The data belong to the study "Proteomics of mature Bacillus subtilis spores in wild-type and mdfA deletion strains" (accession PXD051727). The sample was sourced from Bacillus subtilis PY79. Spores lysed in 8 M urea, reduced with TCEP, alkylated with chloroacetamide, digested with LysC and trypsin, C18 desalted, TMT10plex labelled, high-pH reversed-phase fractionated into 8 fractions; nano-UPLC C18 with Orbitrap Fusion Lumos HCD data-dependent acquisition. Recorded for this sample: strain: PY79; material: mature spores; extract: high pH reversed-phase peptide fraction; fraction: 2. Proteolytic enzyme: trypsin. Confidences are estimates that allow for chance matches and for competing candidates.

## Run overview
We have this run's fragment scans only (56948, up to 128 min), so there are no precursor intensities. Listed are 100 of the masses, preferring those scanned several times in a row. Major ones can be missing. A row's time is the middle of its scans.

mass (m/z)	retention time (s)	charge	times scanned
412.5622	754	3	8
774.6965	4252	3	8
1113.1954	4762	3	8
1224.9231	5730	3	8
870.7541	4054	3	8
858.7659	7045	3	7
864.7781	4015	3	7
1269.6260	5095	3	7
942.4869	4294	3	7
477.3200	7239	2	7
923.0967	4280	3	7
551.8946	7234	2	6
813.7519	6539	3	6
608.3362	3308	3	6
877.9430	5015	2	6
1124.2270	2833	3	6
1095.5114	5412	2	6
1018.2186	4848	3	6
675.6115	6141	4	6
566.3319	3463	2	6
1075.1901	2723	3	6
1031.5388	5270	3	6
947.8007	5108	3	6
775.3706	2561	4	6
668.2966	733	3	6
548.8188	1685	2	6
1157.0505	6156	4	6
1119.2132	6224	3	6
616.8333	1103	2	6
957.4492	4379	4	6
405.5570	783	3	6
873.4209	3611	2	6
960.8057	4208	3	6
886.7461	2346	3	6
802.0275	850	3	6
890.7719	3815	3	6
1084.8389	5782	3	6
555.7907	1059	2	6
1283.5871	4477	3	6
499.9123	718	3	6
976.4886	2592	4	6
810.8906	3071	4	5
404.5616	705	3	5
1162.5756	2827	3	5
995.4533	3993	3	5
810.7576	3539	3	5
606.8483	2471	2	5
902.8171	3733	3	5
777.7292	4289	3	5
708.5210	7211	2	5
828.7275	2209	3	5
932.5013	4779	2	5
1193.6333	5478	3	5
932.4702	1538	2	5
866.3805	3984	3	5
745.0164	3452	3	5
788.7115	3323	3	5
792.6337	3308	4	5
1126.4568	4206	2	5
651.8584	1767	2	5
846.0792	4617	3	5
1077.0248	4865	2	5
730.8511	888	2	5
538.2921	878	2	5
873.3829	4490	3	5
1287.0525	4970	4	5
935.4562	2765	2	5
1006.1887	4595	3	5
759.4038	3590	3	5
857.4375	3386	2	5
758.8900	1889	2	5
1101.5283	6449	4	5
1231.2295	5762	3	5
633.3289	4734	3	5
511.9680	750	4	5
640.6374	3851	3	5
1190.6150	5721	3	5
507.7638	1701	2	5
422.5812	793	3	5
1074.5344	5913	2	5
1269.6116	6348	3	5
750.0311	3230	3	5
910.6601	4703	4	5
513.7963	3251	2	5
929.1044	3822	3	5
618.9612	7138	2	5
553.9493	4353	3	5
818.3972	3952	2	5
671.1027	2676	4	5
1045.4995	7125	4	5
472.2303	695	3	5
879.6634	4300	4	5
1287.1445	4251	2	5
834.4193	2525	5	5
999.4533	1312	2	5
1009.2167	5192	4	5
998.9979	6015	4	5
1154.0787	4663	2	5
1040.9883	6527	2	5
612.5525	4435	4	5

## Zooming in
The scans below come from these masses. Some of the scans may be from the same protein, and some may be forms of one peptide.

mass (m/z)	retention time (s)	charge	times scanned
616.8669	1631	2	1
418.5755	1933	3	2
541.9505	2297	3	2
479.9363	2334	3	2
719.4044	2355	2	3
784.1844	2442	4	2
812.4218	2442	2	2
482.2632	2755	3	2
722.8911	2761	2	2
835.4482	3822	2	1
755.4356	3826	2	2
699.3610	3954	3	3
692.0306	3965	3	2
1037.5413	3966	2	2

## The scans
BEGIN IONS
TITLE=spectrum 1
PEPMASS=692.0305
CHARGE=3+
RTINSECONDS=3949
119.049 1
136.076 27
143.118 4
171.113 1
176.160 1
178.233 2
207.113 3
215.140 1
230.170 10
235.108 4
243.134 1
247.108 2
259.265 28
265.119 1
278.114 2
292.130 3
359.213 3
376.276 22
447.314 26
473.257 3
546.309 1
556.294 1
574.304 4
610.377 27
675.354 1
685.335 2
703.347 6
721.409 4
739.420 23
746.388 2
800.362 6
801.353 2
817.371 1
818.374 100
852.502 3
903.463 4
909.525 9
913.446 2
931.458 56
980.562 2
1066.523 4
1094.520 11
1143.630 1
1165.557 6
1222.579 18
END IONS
Interpreted peaks: y1 (376.276), y2 (447.314), y3 (610.377), y4 (739.420), y5 (852.502), y6 (909.525), y7 (980.562), y8 (1143.630), b1 (359.213), b2 (473.257), b3 (574.304), b4 (703.347), b5 (818.374), b6 (931.458), b7 (1094.520), b8 (1165.557), b9 (1222.579), y4-18 (721.409), b3-18 (556.294), b4-18 (685.335), b5-18 (800.362), b5-17 (801.353), b6-18 (913.446), a3 (546.309), a4 (675.354), a6 (903.463), a7 (1066.523), internal GI-28 (143.118), internal GI (171.113), internal YA-28 (207.113), internal IE-28 (215.140), internal YA (235.108), internal IE (243.134), internal YAG (292.130), imm(Y) (136.076), intact tag (230.170)
Proposed sequence: [TMT6plex]-ENTEDIYAGIEYAK[TMT6plex]
Estimated confidence: 0.99
Protein: Isocitrate dehydrogenase [NADP] (icd, P39126)

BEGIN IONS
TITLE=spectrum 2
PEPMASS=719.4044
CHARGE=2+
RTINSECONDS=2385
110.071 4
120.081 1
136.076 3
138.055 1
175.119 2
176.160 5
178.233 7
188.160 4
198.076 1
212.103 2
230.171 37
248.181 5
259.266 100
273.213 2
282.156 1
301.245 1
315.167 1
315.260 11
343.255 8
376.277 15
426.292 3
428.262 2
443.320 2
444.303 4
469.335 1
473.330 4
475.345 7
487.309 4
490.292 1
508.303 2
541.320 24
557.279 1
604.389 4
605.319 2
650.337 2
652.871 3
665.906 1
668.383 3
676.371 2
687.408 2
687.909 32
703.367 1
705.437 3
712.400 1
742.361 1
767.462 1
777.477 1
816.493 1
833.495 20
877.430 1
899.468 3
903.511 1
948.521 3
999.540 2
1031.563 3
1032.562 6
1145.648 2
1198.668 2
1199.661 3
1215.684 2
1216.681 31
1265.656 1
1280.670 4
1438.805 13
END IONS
Interpreted peaks: y1 (376.277), y2 (475.345), y3 (604.389), y4 (705.437), y6 (833.495), y7 (948.521), b1 (343.255), b2 (490.292), b3 (605.319), y8-64 (1031.563), b2-64 (426.292), b3-64 (541.320), b7-64 (899.468), a1 (315.260), parent-64^2 (687.408), intact tag (230.171)
Proposed sequence: [TMT6plex]-LM[Oxidation]DGATEVK[TMT6plex]
Estimated confidence: 0.99
Protein: Isocitrate dehydrogenase [NADP] (icd, P39126)

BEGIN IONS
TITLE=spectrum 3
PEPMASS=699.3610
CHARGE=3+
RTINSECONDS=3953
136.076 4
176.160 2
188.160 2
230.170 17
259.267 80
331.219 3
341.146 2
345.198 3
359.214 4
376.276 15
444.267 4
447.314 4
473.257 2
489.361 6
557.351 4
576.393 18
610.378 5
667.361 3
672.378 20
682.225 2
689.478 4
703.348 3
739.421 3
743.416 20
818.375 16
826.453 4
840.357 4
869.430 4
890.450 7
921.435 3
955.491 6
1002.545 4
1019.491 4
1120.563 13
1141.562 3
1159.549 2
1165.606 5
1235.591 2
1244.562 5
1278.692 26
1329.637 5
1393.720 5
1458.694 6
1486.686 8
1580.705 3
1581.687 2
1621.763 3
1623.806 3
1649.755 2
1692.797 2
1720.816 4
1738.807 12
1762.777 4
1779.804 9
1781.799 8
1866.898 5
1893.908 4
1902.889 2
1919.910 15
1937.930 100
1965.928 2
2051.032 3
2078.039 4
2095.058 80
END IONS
Interpreted peaks: -
Proposed sequence: none found

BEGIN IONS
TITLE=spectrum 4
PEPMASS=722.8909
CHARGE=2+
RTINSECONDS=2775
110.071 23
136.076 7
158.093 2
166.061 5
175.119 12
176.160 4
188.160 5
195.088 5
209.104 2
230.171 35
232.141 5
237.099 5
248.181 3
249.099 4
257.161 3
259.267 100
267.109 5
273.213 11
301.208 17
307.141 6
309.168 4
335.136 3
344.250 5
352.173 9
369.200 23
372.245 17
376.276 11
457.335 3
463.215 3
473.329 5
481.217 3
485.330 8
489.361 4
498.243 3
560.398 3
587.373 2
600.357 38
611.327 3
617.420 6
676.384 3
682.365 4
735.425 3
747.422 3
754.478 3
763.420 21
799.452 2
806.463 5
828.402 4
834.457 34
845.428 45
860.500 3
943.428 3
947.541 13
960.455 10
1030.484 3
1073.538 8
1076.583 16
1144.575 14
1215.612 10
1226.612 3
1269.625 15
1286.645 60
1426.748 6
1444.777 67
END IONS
Interpreted peaks: y1 (175.119), y2 (232.141), y3 (369.200), y4 (498.243), y5 (611.327), y6 (682.365), y7 (845.428), y8 (960.455), y9 (1073.538), y10 (1144.575), b1 (301.208), b2 (372.245), b3 (485.330), b4 (600.357), b5 (763.420), b6 (834.457), b7 (947.541), b8 (1076.583), y1-17 (158.093), y3-17 (352.173), y4-17 (481.217), y7-17 (828.402), y8-17 (943.428), a1 (273.213), a2 (344.250), a3 (457.335), a5 (735.425), a6 (806.463), parent (1444.777), internal HG (195.088), internal EH-18 (249.099), internal EH (267.109), imm(H) (110.071), imm(Y) (136.076), intact tag (230.171)
Proposed sequence: [TMT6plex]-AAIDYAIEHGR
Estimated confidence: 0.99
Protein: Isocitrate dehydrogenase [NADP] (icd, P39126)

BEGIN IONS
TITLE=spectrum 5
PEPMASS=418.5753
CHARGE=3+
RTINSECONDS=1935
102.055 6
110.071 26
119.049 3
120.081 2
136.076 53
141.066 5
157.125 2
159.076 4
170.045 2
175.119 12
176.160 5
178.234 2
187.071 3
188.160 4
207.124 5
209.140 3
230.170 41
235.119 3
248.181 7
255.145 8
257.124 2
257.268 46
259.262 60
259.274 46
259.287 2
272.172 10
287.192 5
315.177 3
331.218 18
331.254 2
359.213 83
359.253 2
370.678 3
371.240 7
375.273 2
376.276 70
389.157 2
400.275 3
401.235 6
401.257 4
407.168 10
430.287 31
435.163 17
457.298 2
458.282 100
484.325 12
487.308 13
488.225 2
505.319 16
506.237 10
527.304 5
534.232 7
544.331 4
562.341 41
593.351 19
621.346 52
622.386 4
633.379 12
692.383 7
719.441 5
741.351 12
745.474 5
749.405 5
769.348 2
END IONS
Interpreted peaks: y1 (376.276), y2 (505.319), y3 (562.341), y4 (633.379), b1 (359.213), b2 (458.282), b3 (621.346), b4 (692.383), b5 (749.405), y1-17 (359.253), y2-18 (487.308), y3-18 (544.331), a1 (331.218), a2 (430.287), a3 (593.351), internal GE-28 (159.076), internal GE (187.071), imm(E) (102.055), imm(Y) (136.076), intact tag (230.170)
Proposed sequence: [TMT6plex]-EVYAGEK[TMT6plex]
Estimated confidence: 0.99
Protein: Isocitrate dehydrogenase [NADP] (icd, P39126)

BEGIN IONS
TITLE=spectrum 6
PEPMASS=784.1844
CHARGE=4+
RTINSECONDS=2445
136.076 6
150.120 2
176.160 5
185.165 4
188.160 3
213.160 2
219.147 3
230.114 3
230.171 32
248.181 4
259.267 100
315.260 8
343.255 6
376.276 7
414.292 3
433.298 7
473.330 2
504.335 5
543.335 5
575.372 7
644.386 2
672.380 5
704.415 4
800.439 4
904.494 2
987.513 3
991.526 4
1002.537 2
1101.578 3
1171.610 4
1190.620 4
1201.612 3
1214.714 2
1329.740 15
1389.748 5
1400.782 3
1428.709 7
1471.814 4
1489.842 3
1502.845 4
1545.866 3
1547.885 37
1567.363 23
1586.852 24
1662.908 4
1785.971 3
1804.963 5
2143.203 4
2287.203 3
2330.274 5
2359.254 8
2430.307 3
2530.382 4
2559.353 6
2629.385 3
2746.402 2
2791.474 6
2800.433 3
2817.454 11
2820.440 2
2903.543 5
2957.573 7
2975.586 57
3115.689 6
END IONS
Interpreted peaks: y1 (376.276), y2 (433.298), y3 (504.335), y4 (575.372), y5 (704.415), y7 (904.494), y8 (991.526), y10 (1190.620), y11 (1547.885), b1 (343.255), b2 (414.292), b3 (543.335), b4 (672.380), b5 (800.439), b7 (1214.714), b8 (1329.740), b9 (1400.782), b10 (1471.814), b19 (2629.385), y9-18 (1101.578), a1 (315.260), a4 (644.386), intact tag (230.171)
Proposed sequence: [TMT6plex]-IAEEQGK[TMT6plex]DAANK[TMT6plex]AQSEAEAAGK[TMT6plex] isolated at M+1
Estimated confidence: 0.85
Other possibilities: [TMT6plex]-IAEEEGK[TMT6plex]DAANK[TMT6plex]AQSEAEAAGK[TMT6plex], 0.05
The evidence is split between these peptides.

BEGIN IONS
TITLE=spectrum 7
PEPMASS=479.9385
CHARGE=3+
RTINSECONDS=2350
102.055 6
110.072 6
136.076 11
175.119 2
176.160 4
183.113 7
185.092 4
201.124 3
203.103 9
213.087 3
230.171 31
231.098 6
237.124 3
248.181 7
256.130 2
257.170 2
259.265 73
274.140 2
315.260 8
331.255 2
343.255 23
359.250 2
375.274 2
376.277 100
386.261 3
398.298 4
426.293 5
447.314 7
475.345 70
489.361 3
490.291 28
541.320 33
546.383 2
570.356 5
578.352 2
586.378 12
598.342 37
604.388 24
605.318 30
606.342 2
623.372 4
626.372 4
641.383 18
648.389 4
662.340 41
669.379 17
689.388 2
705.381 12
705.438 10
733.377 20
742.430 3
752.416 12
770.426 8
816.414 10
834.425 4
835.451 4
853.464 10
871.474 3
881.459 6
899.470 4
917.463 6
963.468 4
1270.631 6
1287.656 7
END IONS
Same neutral mass as scan 2, in a different charge state. Shared peaks include scan 2's b1, b2, b3, y1, y2, y3 and y4.
Interpreted peaks: y1 (376.277), y2 (475.345), y3 (604.388), y4 (705.438), b1 (343.255), b2 (490.291), b3 (605.318), b4 (662.340), b5 (733.377), b6 (834.425), b7 (963.468), y1-17 (359.250), y3-18 (586.378), b2-64 (426.293), b3-64 (541.320), b4-64 (598.342), b5-64 (669.379), b6-64 (770.426), b6-18 (816.414), b7-64 (899.470), a1 (315.260), a5 (705.381), internal TE-28 (203.103), internal TE-18 (213.087), internal TE (231.098), imm(E) (102.055), intact tag (230.171)
Proposed sequence: [TMT6plex]-LM[Oxidation]DGATEVK[TMT6plex]
Estimated confidence: 0.99
Protein: Isocitrate dehydrogenase [NADP] (icd, P39126)

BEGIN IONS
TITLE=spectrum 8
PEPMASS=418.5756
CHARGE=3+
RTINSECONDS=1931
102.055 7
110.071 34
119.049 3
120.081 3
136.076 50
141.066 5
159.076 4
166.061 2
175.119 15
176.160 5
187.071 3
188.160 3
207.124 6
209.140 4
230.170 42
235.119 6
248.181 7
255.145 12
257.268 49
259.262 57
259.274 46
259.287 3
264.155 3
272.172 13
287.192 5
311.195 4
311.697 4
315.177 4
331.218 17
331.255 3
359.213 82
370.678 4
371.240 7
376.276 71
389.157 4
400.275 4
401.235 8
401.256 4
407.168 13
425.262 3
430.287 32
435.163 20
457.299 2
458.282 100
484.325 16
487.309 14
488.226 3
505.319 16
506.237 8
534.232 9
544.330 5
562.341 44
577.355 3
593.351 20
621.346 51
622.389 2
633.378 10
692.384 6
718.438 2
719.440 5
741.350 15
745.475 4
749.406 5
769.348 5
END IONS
The same precursor as scan 5 and at about the same time. Recurring here: that scan's b2, b3, b4, b5, y1, y2, y3 and y4.
Interpreted peaks: y1 (376.276), y2 (505.319), y3 (562.341), y4 (633.378), b1 (359.213), b2 (458.282), b3 (621.346), b4 (692.384), b5 (749.406), y2-18 (487.309), y3-18 (544.330), a1 (331.218), a2 (430.287), a3 (593.351), internal GE-28 (159.076), internal GE (187.071), imm(E) (102.055), imm(Y) (136.076), intact tag (230.170)
Proposed sequence: [TMT6plex]-EVYAGEK[TMT6plex]
Estimated confidence: 0.99
Protein: Isocitrate dehydrogenase [NADP] (icd, P39126)

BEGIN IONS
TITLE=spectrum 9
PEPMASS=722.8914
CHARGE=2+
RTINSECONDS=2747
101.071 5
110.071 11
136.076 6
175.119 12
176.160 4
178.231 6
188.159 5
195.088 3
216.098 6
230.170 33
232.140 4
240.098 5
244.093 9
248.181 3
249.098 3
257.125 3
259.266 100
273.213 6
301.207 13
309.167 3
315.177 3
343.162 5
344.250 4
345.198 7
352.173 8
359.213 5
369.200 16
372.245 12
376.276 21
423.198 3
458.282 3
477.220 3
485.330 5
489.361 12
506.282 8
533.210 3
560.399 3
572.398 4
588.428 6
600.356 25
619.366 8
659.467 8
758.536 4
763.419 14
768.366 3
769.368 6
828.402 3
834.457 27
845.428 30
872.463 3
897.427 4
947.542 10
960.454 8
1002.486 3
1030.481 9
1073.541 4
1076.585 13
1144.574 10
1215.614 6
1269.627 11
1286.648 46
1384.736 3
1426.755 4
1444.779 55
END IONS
The same precursor as scan 4 and at about the same time. Recurring here: that scan's b8, y1, y2, y3, y7, y8, y9 and y10.
Interpreted peaks: y1 (175.119), y2 (232.140), y3 (369.200), y7 (845.428), y8 (960.454), y9 (1073.541), y10 (1144.574), b1 (301.207), b2 (372.245), b3 (485.330), b4 (600.356), b5 (763.419), b6 (834.457), b7 (947.542), b8 (1076.585), y3-17 (352.173), y7-17 (828.402), a1 (273.213), a2 (344.250), parent (1444.779), imm(H) (110.071), imm(Y) (136.076), intact tag (230.170)
Proposed sequence: [TMT6plex]-AAIDYAIEHGR
Estimated confidence: 0.99
Protein: Isocitrate dehydrogenase [NADP] (icd, P39126)

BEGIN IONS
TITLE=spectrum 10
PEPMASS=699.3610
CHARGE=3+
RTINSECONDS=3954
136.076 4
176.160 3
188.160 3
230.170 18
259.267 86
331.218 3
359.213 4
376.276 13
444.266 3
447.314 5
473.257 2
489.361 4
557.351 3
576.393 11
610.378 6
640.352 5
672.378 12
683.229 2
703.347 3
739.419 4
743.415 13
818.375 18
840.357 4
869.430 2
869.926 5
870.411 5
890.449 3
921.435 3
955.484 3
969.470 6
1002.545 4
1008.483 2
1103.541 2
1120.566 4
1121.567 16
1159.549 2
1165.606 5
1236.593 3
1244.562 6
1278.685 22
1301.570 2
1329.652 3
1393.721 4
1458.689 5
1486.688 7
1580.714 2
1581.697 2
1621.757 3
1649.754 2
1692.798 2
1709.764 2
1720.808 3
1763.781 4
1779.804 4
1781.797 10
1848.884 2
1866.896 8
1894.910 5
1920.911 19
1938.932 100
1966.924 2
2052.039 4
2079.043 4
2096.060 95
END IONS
Interpreted peaks: -
Proposed sequence: not identified

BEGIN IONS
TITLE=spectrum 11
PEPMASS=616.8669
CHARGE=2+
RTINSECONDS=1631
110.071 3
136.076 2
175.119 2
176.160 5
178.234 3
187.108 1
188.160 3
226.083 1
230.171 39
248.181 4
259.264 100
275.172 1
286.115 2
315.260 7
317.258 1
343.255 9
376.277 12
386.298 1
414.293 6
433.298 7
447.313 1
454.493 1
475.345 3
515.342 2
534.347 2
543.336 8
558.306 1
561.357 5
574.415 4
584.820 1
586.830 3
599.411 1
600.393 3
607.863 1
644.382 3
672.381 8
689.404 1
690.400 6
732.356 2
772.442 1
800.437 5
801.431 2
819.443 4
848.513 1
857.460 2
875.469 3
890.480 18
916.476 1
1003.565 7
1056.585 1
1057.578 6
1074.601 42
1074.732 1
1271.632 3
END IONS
Interpreted peaks: y1 (376.277), y2 (433.298), y3 (561.357), y4 (690.400), y5 (819.443), y6 (890.480), b1 (343.255), b2 (414.293), b3 (543.336), b4 (672.381), b5 (800.437), b6 (857.460), y5-18 (801.431), a1 (315.260), a2 (386.298), a3 (515.342), a4 (644.382), a5 (772.442), parent-18^2 (607.863), intact tag (230.171)
Proposed sequence: [TMT6plex]-IAEEQGK[TMT6plex]
Estimated confidence: 0.99
Protein: Isocitrate dehydrogenase [NADP] (icd, P39126)

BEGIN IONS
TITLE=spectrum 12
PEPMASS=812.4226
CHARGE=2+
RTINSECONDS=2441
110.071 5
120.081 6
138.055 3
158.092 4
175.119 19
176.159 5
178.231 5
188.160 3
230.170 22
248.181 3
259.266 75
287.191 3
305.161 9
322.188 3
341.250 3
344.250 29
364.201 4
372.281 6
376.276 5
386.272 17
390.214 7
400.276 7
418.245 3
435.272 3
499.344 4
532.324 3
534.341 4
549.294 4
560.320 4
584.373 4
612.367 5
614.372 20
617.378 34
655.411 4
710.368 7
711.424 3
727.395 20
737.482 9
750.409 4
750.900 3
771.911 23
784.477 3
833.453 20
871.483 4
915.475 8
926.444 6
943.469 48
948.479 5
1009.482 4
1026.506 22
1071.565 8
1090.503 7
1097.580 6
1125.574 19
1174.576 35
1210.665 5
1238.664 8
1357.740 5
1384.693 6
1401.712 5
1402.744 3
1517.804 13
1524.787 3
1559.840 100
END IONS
Interpreted peaks: y1 (175.119), y2 (322.188), y3 (435.272), y4 (534.341), b1 (386.272), b3 (612.367), b4 (727.395), b6 (943.469), b7 (1090.503), y1-17 (158.092), y2-17 (305.161), y3-17 (418.245), y5-64 (617.378), y7-64 (833.453), y8-64 (948.479), y10-64 (1174.576), b4-17 (710.368), b6-17 (926.444), b7-64 (1026.506), b8-64 (1125.574), b9-64 (1238.664), a3 (584.373), a6 (915.475), imm(F) (120.081), intact tag (230.170)
Proposed sequence: [TMT6plex]-RPEDTDM[Oxidation]VIFR
Estimated confidence: 0.99
Protein: Isocitrate dehydrogenase [NADP] (icd, P39126)

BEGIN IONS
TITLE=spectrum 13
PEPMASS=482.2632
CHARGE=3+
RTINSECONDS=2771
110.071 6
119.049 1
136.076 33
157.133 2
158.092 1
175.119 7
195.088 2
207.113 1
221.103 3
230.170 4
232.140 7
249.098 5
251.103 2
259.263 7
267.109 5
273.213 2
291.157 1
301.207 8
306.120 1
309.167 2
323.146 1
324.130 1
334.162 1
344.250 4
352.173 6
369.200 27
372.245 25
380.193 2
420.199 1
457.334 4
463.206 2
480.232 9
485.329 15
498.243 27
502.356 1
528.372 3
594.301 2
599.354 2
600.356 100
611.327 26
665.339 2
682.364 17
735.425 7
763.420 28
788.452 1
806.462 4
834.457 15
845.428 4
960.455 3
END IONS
Same neutral mass as scan 9, in a different charge state and at about the same time. Shared peaks include that scan's b4, b5, b6, y1, y2, y3, y7 and y8.
Interpreted peaks: y1 (175.119), y2 (232.140), y3 (369.200), y4 (498.243), y5 (611.327), y6 (682.364), y7 (845.428), y8 (960.455), b1 (301.207), b2 (372.245), b3 (485.329), b4 (600.356), b5 (763.420), b6 (834.457), y1-17 (158.092), y3-17 (352.173), y4-18 (480.232), y5-17 (594.301), y6-17 (665.339), a1 (273.213), a2 (344.250), a3 (457.334), a5 (735.425), a6 (806.462), internal HG (195.088), internal EH-18 (249.098), internal EH (267.109), internal EHG-18 (306.120), internal EHG (324.130), internal IEH (380.193), imm(H) (110.071), imm(Y) (136.076), intact tag (230.170)
Proposed sequence: [TMT6plex]-AAIDYAIEHGR
Estimated confidence: 0.99
Protein: Isocitrate dehydrogenase [NADP] (icd, P39126)

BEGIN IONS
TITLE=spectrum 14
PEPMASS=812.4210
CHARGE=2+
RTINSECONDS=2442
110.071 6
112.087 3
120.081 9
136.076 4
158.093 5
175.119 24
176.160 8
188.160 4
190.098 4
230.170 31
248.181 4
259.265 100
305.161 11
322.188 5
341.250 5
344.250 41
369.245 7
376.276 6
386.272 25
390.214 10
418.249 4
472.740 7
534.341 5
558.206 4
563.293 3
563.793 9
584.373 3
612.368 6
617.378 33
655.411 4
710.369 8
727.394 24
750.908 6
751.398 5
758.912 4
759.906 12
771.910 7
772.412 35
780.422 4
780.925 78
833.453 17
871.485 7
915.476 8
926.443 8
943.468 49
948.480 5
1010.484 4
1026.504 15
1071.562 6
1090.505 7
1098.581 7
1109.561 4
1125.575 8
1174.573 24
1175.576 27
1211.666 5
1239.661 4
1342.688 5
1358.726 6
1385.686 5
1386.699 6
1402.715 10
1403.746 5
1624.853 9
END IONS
The same precursor as scan 12 and at about the same time. The peaks in common include that scan's b1, b3, b4, b6, b7, y1, y2 and y4.
Interpreted peaks: y1 (175.119), y2 (322.188), y4 (534.341), b1 (386.272), b3 (612.368), b4 (727.394), b6 (943.468), b7 (1090.505), y1-17 (158.093), y2-17 (305.161), y3-17 (418.249), y5-64 (617.378), y7-64 (833.453), y8-64 (948.480), y10-64 (1174.573), b4-17 (710.369), b6-17 (926.443), b7-64 (1026.504), b8-64 (1125.575), a3 (584.373), a6 (915.476), parent-64^2 (780.422), internal PEDTD (558.206), imm(R-17) (112.087), imm(F) (120.081), intact tag (230.170), y10-64 M+1 (1175.576)
Proposed sequence: [TMT6plex]-RPEDTDM[Oxidation]VIFR
Estimated confidence: 0.99
Protein: Isocitrate dehydrogenase [NADP] (icd, P39126)

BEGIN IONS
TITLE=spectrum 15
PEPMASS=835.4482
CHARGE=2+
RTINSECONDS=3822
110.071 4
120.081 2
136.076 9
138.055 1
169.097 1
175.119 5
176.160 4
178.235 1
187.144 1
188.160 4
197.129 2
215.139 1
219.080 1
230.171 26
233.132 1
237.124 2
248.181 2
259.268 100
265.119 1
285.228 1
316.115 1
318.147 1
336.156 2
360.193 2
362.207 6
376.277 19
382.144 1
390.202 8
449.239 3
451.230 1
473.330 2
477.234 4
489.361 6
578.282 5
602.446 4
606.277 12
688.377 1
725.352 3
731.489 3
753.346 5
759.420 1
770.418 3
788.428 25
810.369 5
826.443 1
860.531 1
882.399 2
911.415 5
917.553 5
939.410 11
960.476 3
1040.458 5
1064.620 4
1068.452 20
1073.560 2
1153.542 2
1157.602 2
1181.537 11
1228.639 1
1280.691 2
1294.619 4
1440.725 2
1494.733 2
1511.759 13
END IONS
Interpreted peaks: y1 (376.277), y2 (489.361), y3 (602.446), y4 (731.489), y5 (860.531), y6 (917.553), y7 (1064.620), y9 (1280.691), b1 (390.202), b2 (477.234), b3 (606.277), b4 (753.346), b5 (810.369), b6 (939.410), b7 (1068.452), b8 (1181.537), b9 (1294.619), a1 (362.207), a2 (449.239), a3 (578.282), a4 (725.352), a6 (911.415), a7 (1040.458), a8 (1153.542), parent-18^2 (826.443), internal GEE (316.115), imm(F) (120.081), intact tag (230.171)
Proposed sequence: [TMT6plex]-C[Carbamidomethyl]SEFGEELIK[TMT6plex]
Estimated confidence: 0.99
Protein: Isocitrate dehydrogenase [NADP] (icd, P39126)

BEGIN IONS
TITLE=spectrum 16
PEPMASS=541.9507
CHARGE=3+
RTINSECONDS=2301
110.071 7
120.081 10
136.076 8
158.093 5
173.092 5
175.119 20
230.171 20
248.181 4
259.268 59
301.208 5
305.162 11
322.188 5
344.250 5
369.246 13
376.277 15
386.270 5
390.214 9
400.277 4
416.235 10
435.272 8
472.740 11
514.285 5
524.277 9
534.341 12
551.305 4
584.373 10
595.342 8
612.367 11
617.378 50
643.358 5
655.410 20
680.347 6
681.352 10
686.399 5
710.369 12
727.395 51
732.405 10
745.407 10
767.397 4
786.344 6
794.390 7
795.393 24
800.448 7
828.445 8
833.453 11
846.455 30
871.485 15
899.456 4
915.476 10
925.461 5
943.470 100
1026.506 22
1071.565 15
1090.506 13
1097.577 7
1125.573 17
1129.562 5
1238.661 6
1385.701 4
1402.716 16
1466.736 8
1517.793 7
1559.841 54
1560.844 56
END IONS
Same neutral mass as scan 12, at another charge, but 2 min earlier. Recurring here: that scan's b3, b4, b6, b7, y1, y2, y3 and y4.
Interpreted peaks: y1 (175.119), y2 (322.188), y3 (435.272), y4 (534.341), b1 (386.270), b3 (612.367), b4 (727.395), b5 (828.445), b6 (943.470), b7 (1090.506), y1-17 (158.093), y2-17 (305.162), y5-64 (617.378), y6-64 (732.405), y7-64 (833.453), b3-17 (595.342), b4-17 (710.369), b6-18 (925.461), b7-64 (1026.506), b8-64 (1125.573), b9-64 (1238.661), a3 (584.373), a5 (800.448), a6 (915.476), imm(F) (120.081), intact tag (230.171)
Proposed sequence: [TMT6plex]-RPEDTDM[Oxidation]VIFR
Estimated confidence: 0.99
Protein: Isocitrate dehydrogenase [NADP] (icd, P39126)

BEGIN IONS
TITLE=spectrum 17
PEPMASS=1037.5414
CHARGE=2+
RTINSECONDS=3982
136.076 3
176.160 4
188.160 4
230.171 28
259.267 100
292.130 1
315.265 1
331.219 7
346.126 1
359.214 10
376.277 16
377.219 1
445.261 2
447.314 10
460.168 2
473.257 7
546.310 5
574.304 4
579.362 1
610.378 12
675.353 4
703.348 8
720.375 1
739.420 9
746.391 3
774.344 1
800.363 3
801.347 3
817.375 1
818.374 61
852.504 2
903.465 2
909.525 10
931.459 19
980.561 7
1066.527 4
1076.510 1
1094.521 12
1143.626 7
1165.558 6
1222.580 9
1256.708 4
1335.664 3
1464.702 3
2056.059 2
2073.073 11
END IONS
The same neutral mass as scan 1, at another charge. Shared peaks include that scan's y1, y2, y3, y4, y5, y6, y7 and y8.
Interpreted peaks: y1 (376.277), y2 (447.314), y3 (610.378), y4 (739.420), y5 (852.504), y6 (909.525), y7 (980.561), y8 (1143.626), y9 (1256.708), b1 (359.214), b2 (473.257), b3 (574.304), b4 (703.348), b5 (818.374), b6 (931.459), b7 (1094.521), b8 (1165.558), b9 (1222.580), b10 (1335.664), b11 (1464.702), b5-18 (800.363), b5-17 (801.347), b7-18 (1076.510), a1 (331.219), a2 (445.261), a3 (546.310), a4 (675.353), a6 (903.465), a7 (1066.527), internal YAG (292.130), internal TED (346.126), internal NTED (460.168), imm(Y) (136.076), intact tag (230.171)
Proposed sequence: [TMT6plex]-ENTEDIYAGIEYAK[TMT6plex]
Estimated confidence: 0.99
Protein: Isocitrate dehydrogenase [NADP] (icd, P39126)

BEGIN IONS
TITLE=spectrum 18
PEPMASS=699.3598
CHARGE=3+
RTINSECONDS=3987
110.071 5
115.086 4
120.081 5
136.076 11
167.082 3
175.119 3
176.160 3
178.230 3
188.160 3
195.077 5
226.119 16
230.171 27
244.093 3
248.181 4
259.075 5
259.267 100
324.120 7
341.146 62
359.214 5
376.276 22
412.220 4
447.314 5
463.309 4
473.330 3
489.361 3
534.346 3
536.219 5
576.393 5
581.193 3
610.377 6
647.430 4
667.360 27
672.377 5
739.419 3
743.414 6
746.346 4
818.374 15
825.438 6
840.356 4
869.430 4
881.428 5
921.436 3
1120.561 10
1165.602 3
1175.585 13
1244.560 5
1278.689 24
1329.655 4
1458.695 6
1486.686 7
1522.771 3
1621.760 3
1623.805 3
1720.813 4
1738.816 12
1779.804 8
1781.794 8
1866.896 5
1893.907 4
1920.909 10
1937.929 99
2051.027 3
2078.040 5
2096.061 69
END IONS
Interpreted peaks: -
Proposed sequence: no reliable match

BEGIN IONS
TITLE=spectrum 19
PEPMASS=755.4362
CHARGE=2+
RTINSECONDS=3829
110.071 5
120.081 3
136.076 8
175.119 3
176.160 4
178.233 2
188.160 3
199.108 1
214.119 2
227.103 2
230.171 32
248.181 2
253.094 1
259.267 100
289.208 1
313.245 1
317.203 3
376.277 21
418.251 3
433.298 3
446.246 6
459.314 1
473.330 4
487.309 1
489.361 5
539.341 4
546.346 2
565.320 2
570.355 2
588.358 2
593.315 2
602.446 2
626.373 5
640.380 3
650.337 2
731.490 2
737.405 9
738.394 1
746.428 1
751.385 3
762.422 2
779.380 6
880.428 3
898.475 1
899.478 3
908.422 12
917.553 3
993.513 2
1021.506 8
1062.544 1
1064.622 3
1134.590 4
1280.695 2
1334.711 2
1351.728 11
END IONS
Relative to scan 15, this peptide measures about 160.02 Da lighter. Recurring here: that scan's y1, y2, y3, y4, y6 and y7. Shifted by that mass: that scan's b2 to 317.203 (b1 here), b3 to 446.246 (b2 here), b4 to 593.315 (b3 here), b5 to 650.337 (b4 here), b6 to 779.380 (b5 here).
Interpreted peaks: y1 (376.277), y2 (489.361), y3 (602.446), y4 (731.490), y6 (917.553), y7 (1064.622), b1 (317.203), b2 (446.246), b3 (593.315), b4 (650.337), b5 (779.380), b6 (908.422), b7 (1021.506), b8 (1134.590), a1 (289.208), a2 (418.251), a3 (565.320), a5 (751.385), a6 (880.428), a7 (993.513), parent-18^2 (746.428), imm(F) (120.081), intact tag (230.171)
Proposed sequence: [TMT6plex]-SEFGEELIK[TMT6plex]
Estimated confidence: 0.99
Protein: Isocitrate dehydrogenase [NADP] (icd, P39126)

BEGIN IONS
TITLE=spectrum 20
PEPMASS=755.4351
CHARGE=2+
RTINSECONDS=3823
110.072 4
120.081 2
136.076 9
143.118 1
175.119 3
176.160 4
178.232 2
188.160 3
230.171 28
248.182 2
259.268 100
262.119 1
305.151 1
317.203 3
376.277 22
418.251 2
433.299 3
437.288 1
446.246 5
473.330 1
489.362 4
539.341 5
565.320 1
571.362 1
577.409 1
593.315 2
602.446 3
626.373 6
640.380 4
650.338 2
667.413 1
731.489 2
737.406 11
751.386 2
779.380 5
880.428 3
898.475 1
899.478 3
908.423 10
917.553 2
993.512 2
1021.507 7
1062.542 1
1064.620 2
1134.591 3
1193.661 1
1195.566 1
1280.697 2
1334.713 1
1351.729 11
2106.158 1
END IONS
The same precursor as scan 19 and at about the same time. Recurring here: that scan's b7, b8, y1, y2, y3, y4, y6 and y7.
Interpreted peaks: y1 (376.277), y2 (489.362), y3 (602.446), y4 (731.489), y6 (917.553), y7 (1064.620), y8 (1193.661), b1 (317.203), b2 (446.246), b3 (593.315), b4 (650.338), b5 (779.380), b6 (908.423), b7 (1021.507), b8 (1134.591), a2 (418.251), a3 (565.320), a5 (751.386), a6 (880.428), a7 (993.512), imm(F) (120.081), intact tag (230.171)
Proposed sequence: [TMT6plex]-SEFGEELIK[TMT6plex]
Estimated confidence: 0.99
Protein: Isocitrate dehydrogenase [NADP] (icd, P39126)

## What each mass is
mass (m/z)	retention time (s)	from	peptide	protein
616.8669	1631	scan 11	[TMT6plex]-IAEEQGK[TMT6plex]	icd
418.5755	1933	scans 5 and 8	[TMT6plex]-EVYAGEK[TMT6plex]	icd
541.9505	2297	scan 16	[TMT6plex]-RPEDTDM[Oxidation]VIFR	icd
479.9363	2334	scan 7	[TMT6plex]-LM[Oxidation]DGATEVK[TMT6plex]	icd
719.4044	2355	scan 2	[TMT6plex]-LM[Oxidation]DGATEVK[TMT6plex]	icd
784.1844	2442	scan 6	[TMT6plex]-IAEEQGK[TMT6plex]DAANK[TMT6plex]AQSEAEAAGK[TMT6plex] isolated at M+1	-
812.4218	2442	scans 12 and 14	[TMT6plex]-RPEDTDM[Oxidation]VIFR	icd
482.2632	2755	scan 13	[TMT6plex]-AAIDYAIEHGR	icd
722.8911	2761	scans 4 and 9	[TMT6plex]-AAIDYAIEHGR	icd
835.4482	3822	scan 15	[TMT6plex]-C[Carbamidomethyl]SEFGEELIK[TMT6plex]	icd
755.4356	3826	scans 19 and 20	[TMT6plex]-SEFGEELIK[TMT6plex]	icd
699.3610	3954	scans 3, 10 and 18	unassigned	-
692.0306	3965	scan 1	[TMT6plex]-ENTEDIYAGIEYAK[TMT6plex]	icd
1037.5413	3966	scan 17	[TMT6plex]-ENTEDIYAGIEYAK[TMT6plex]	icd

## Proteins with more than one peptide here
- Scans 1, 2, 4, 5, 7, 8, 9, 11, 12, 13, 14, 15, 16, 17, 19 and 20: 8 peptides of Isocitrate dehydrogenase [NADP] (icd, P39126). These scans cover residues 60-66, 134-158, 203-213, 257-263 and 402-420 of its 423 residues.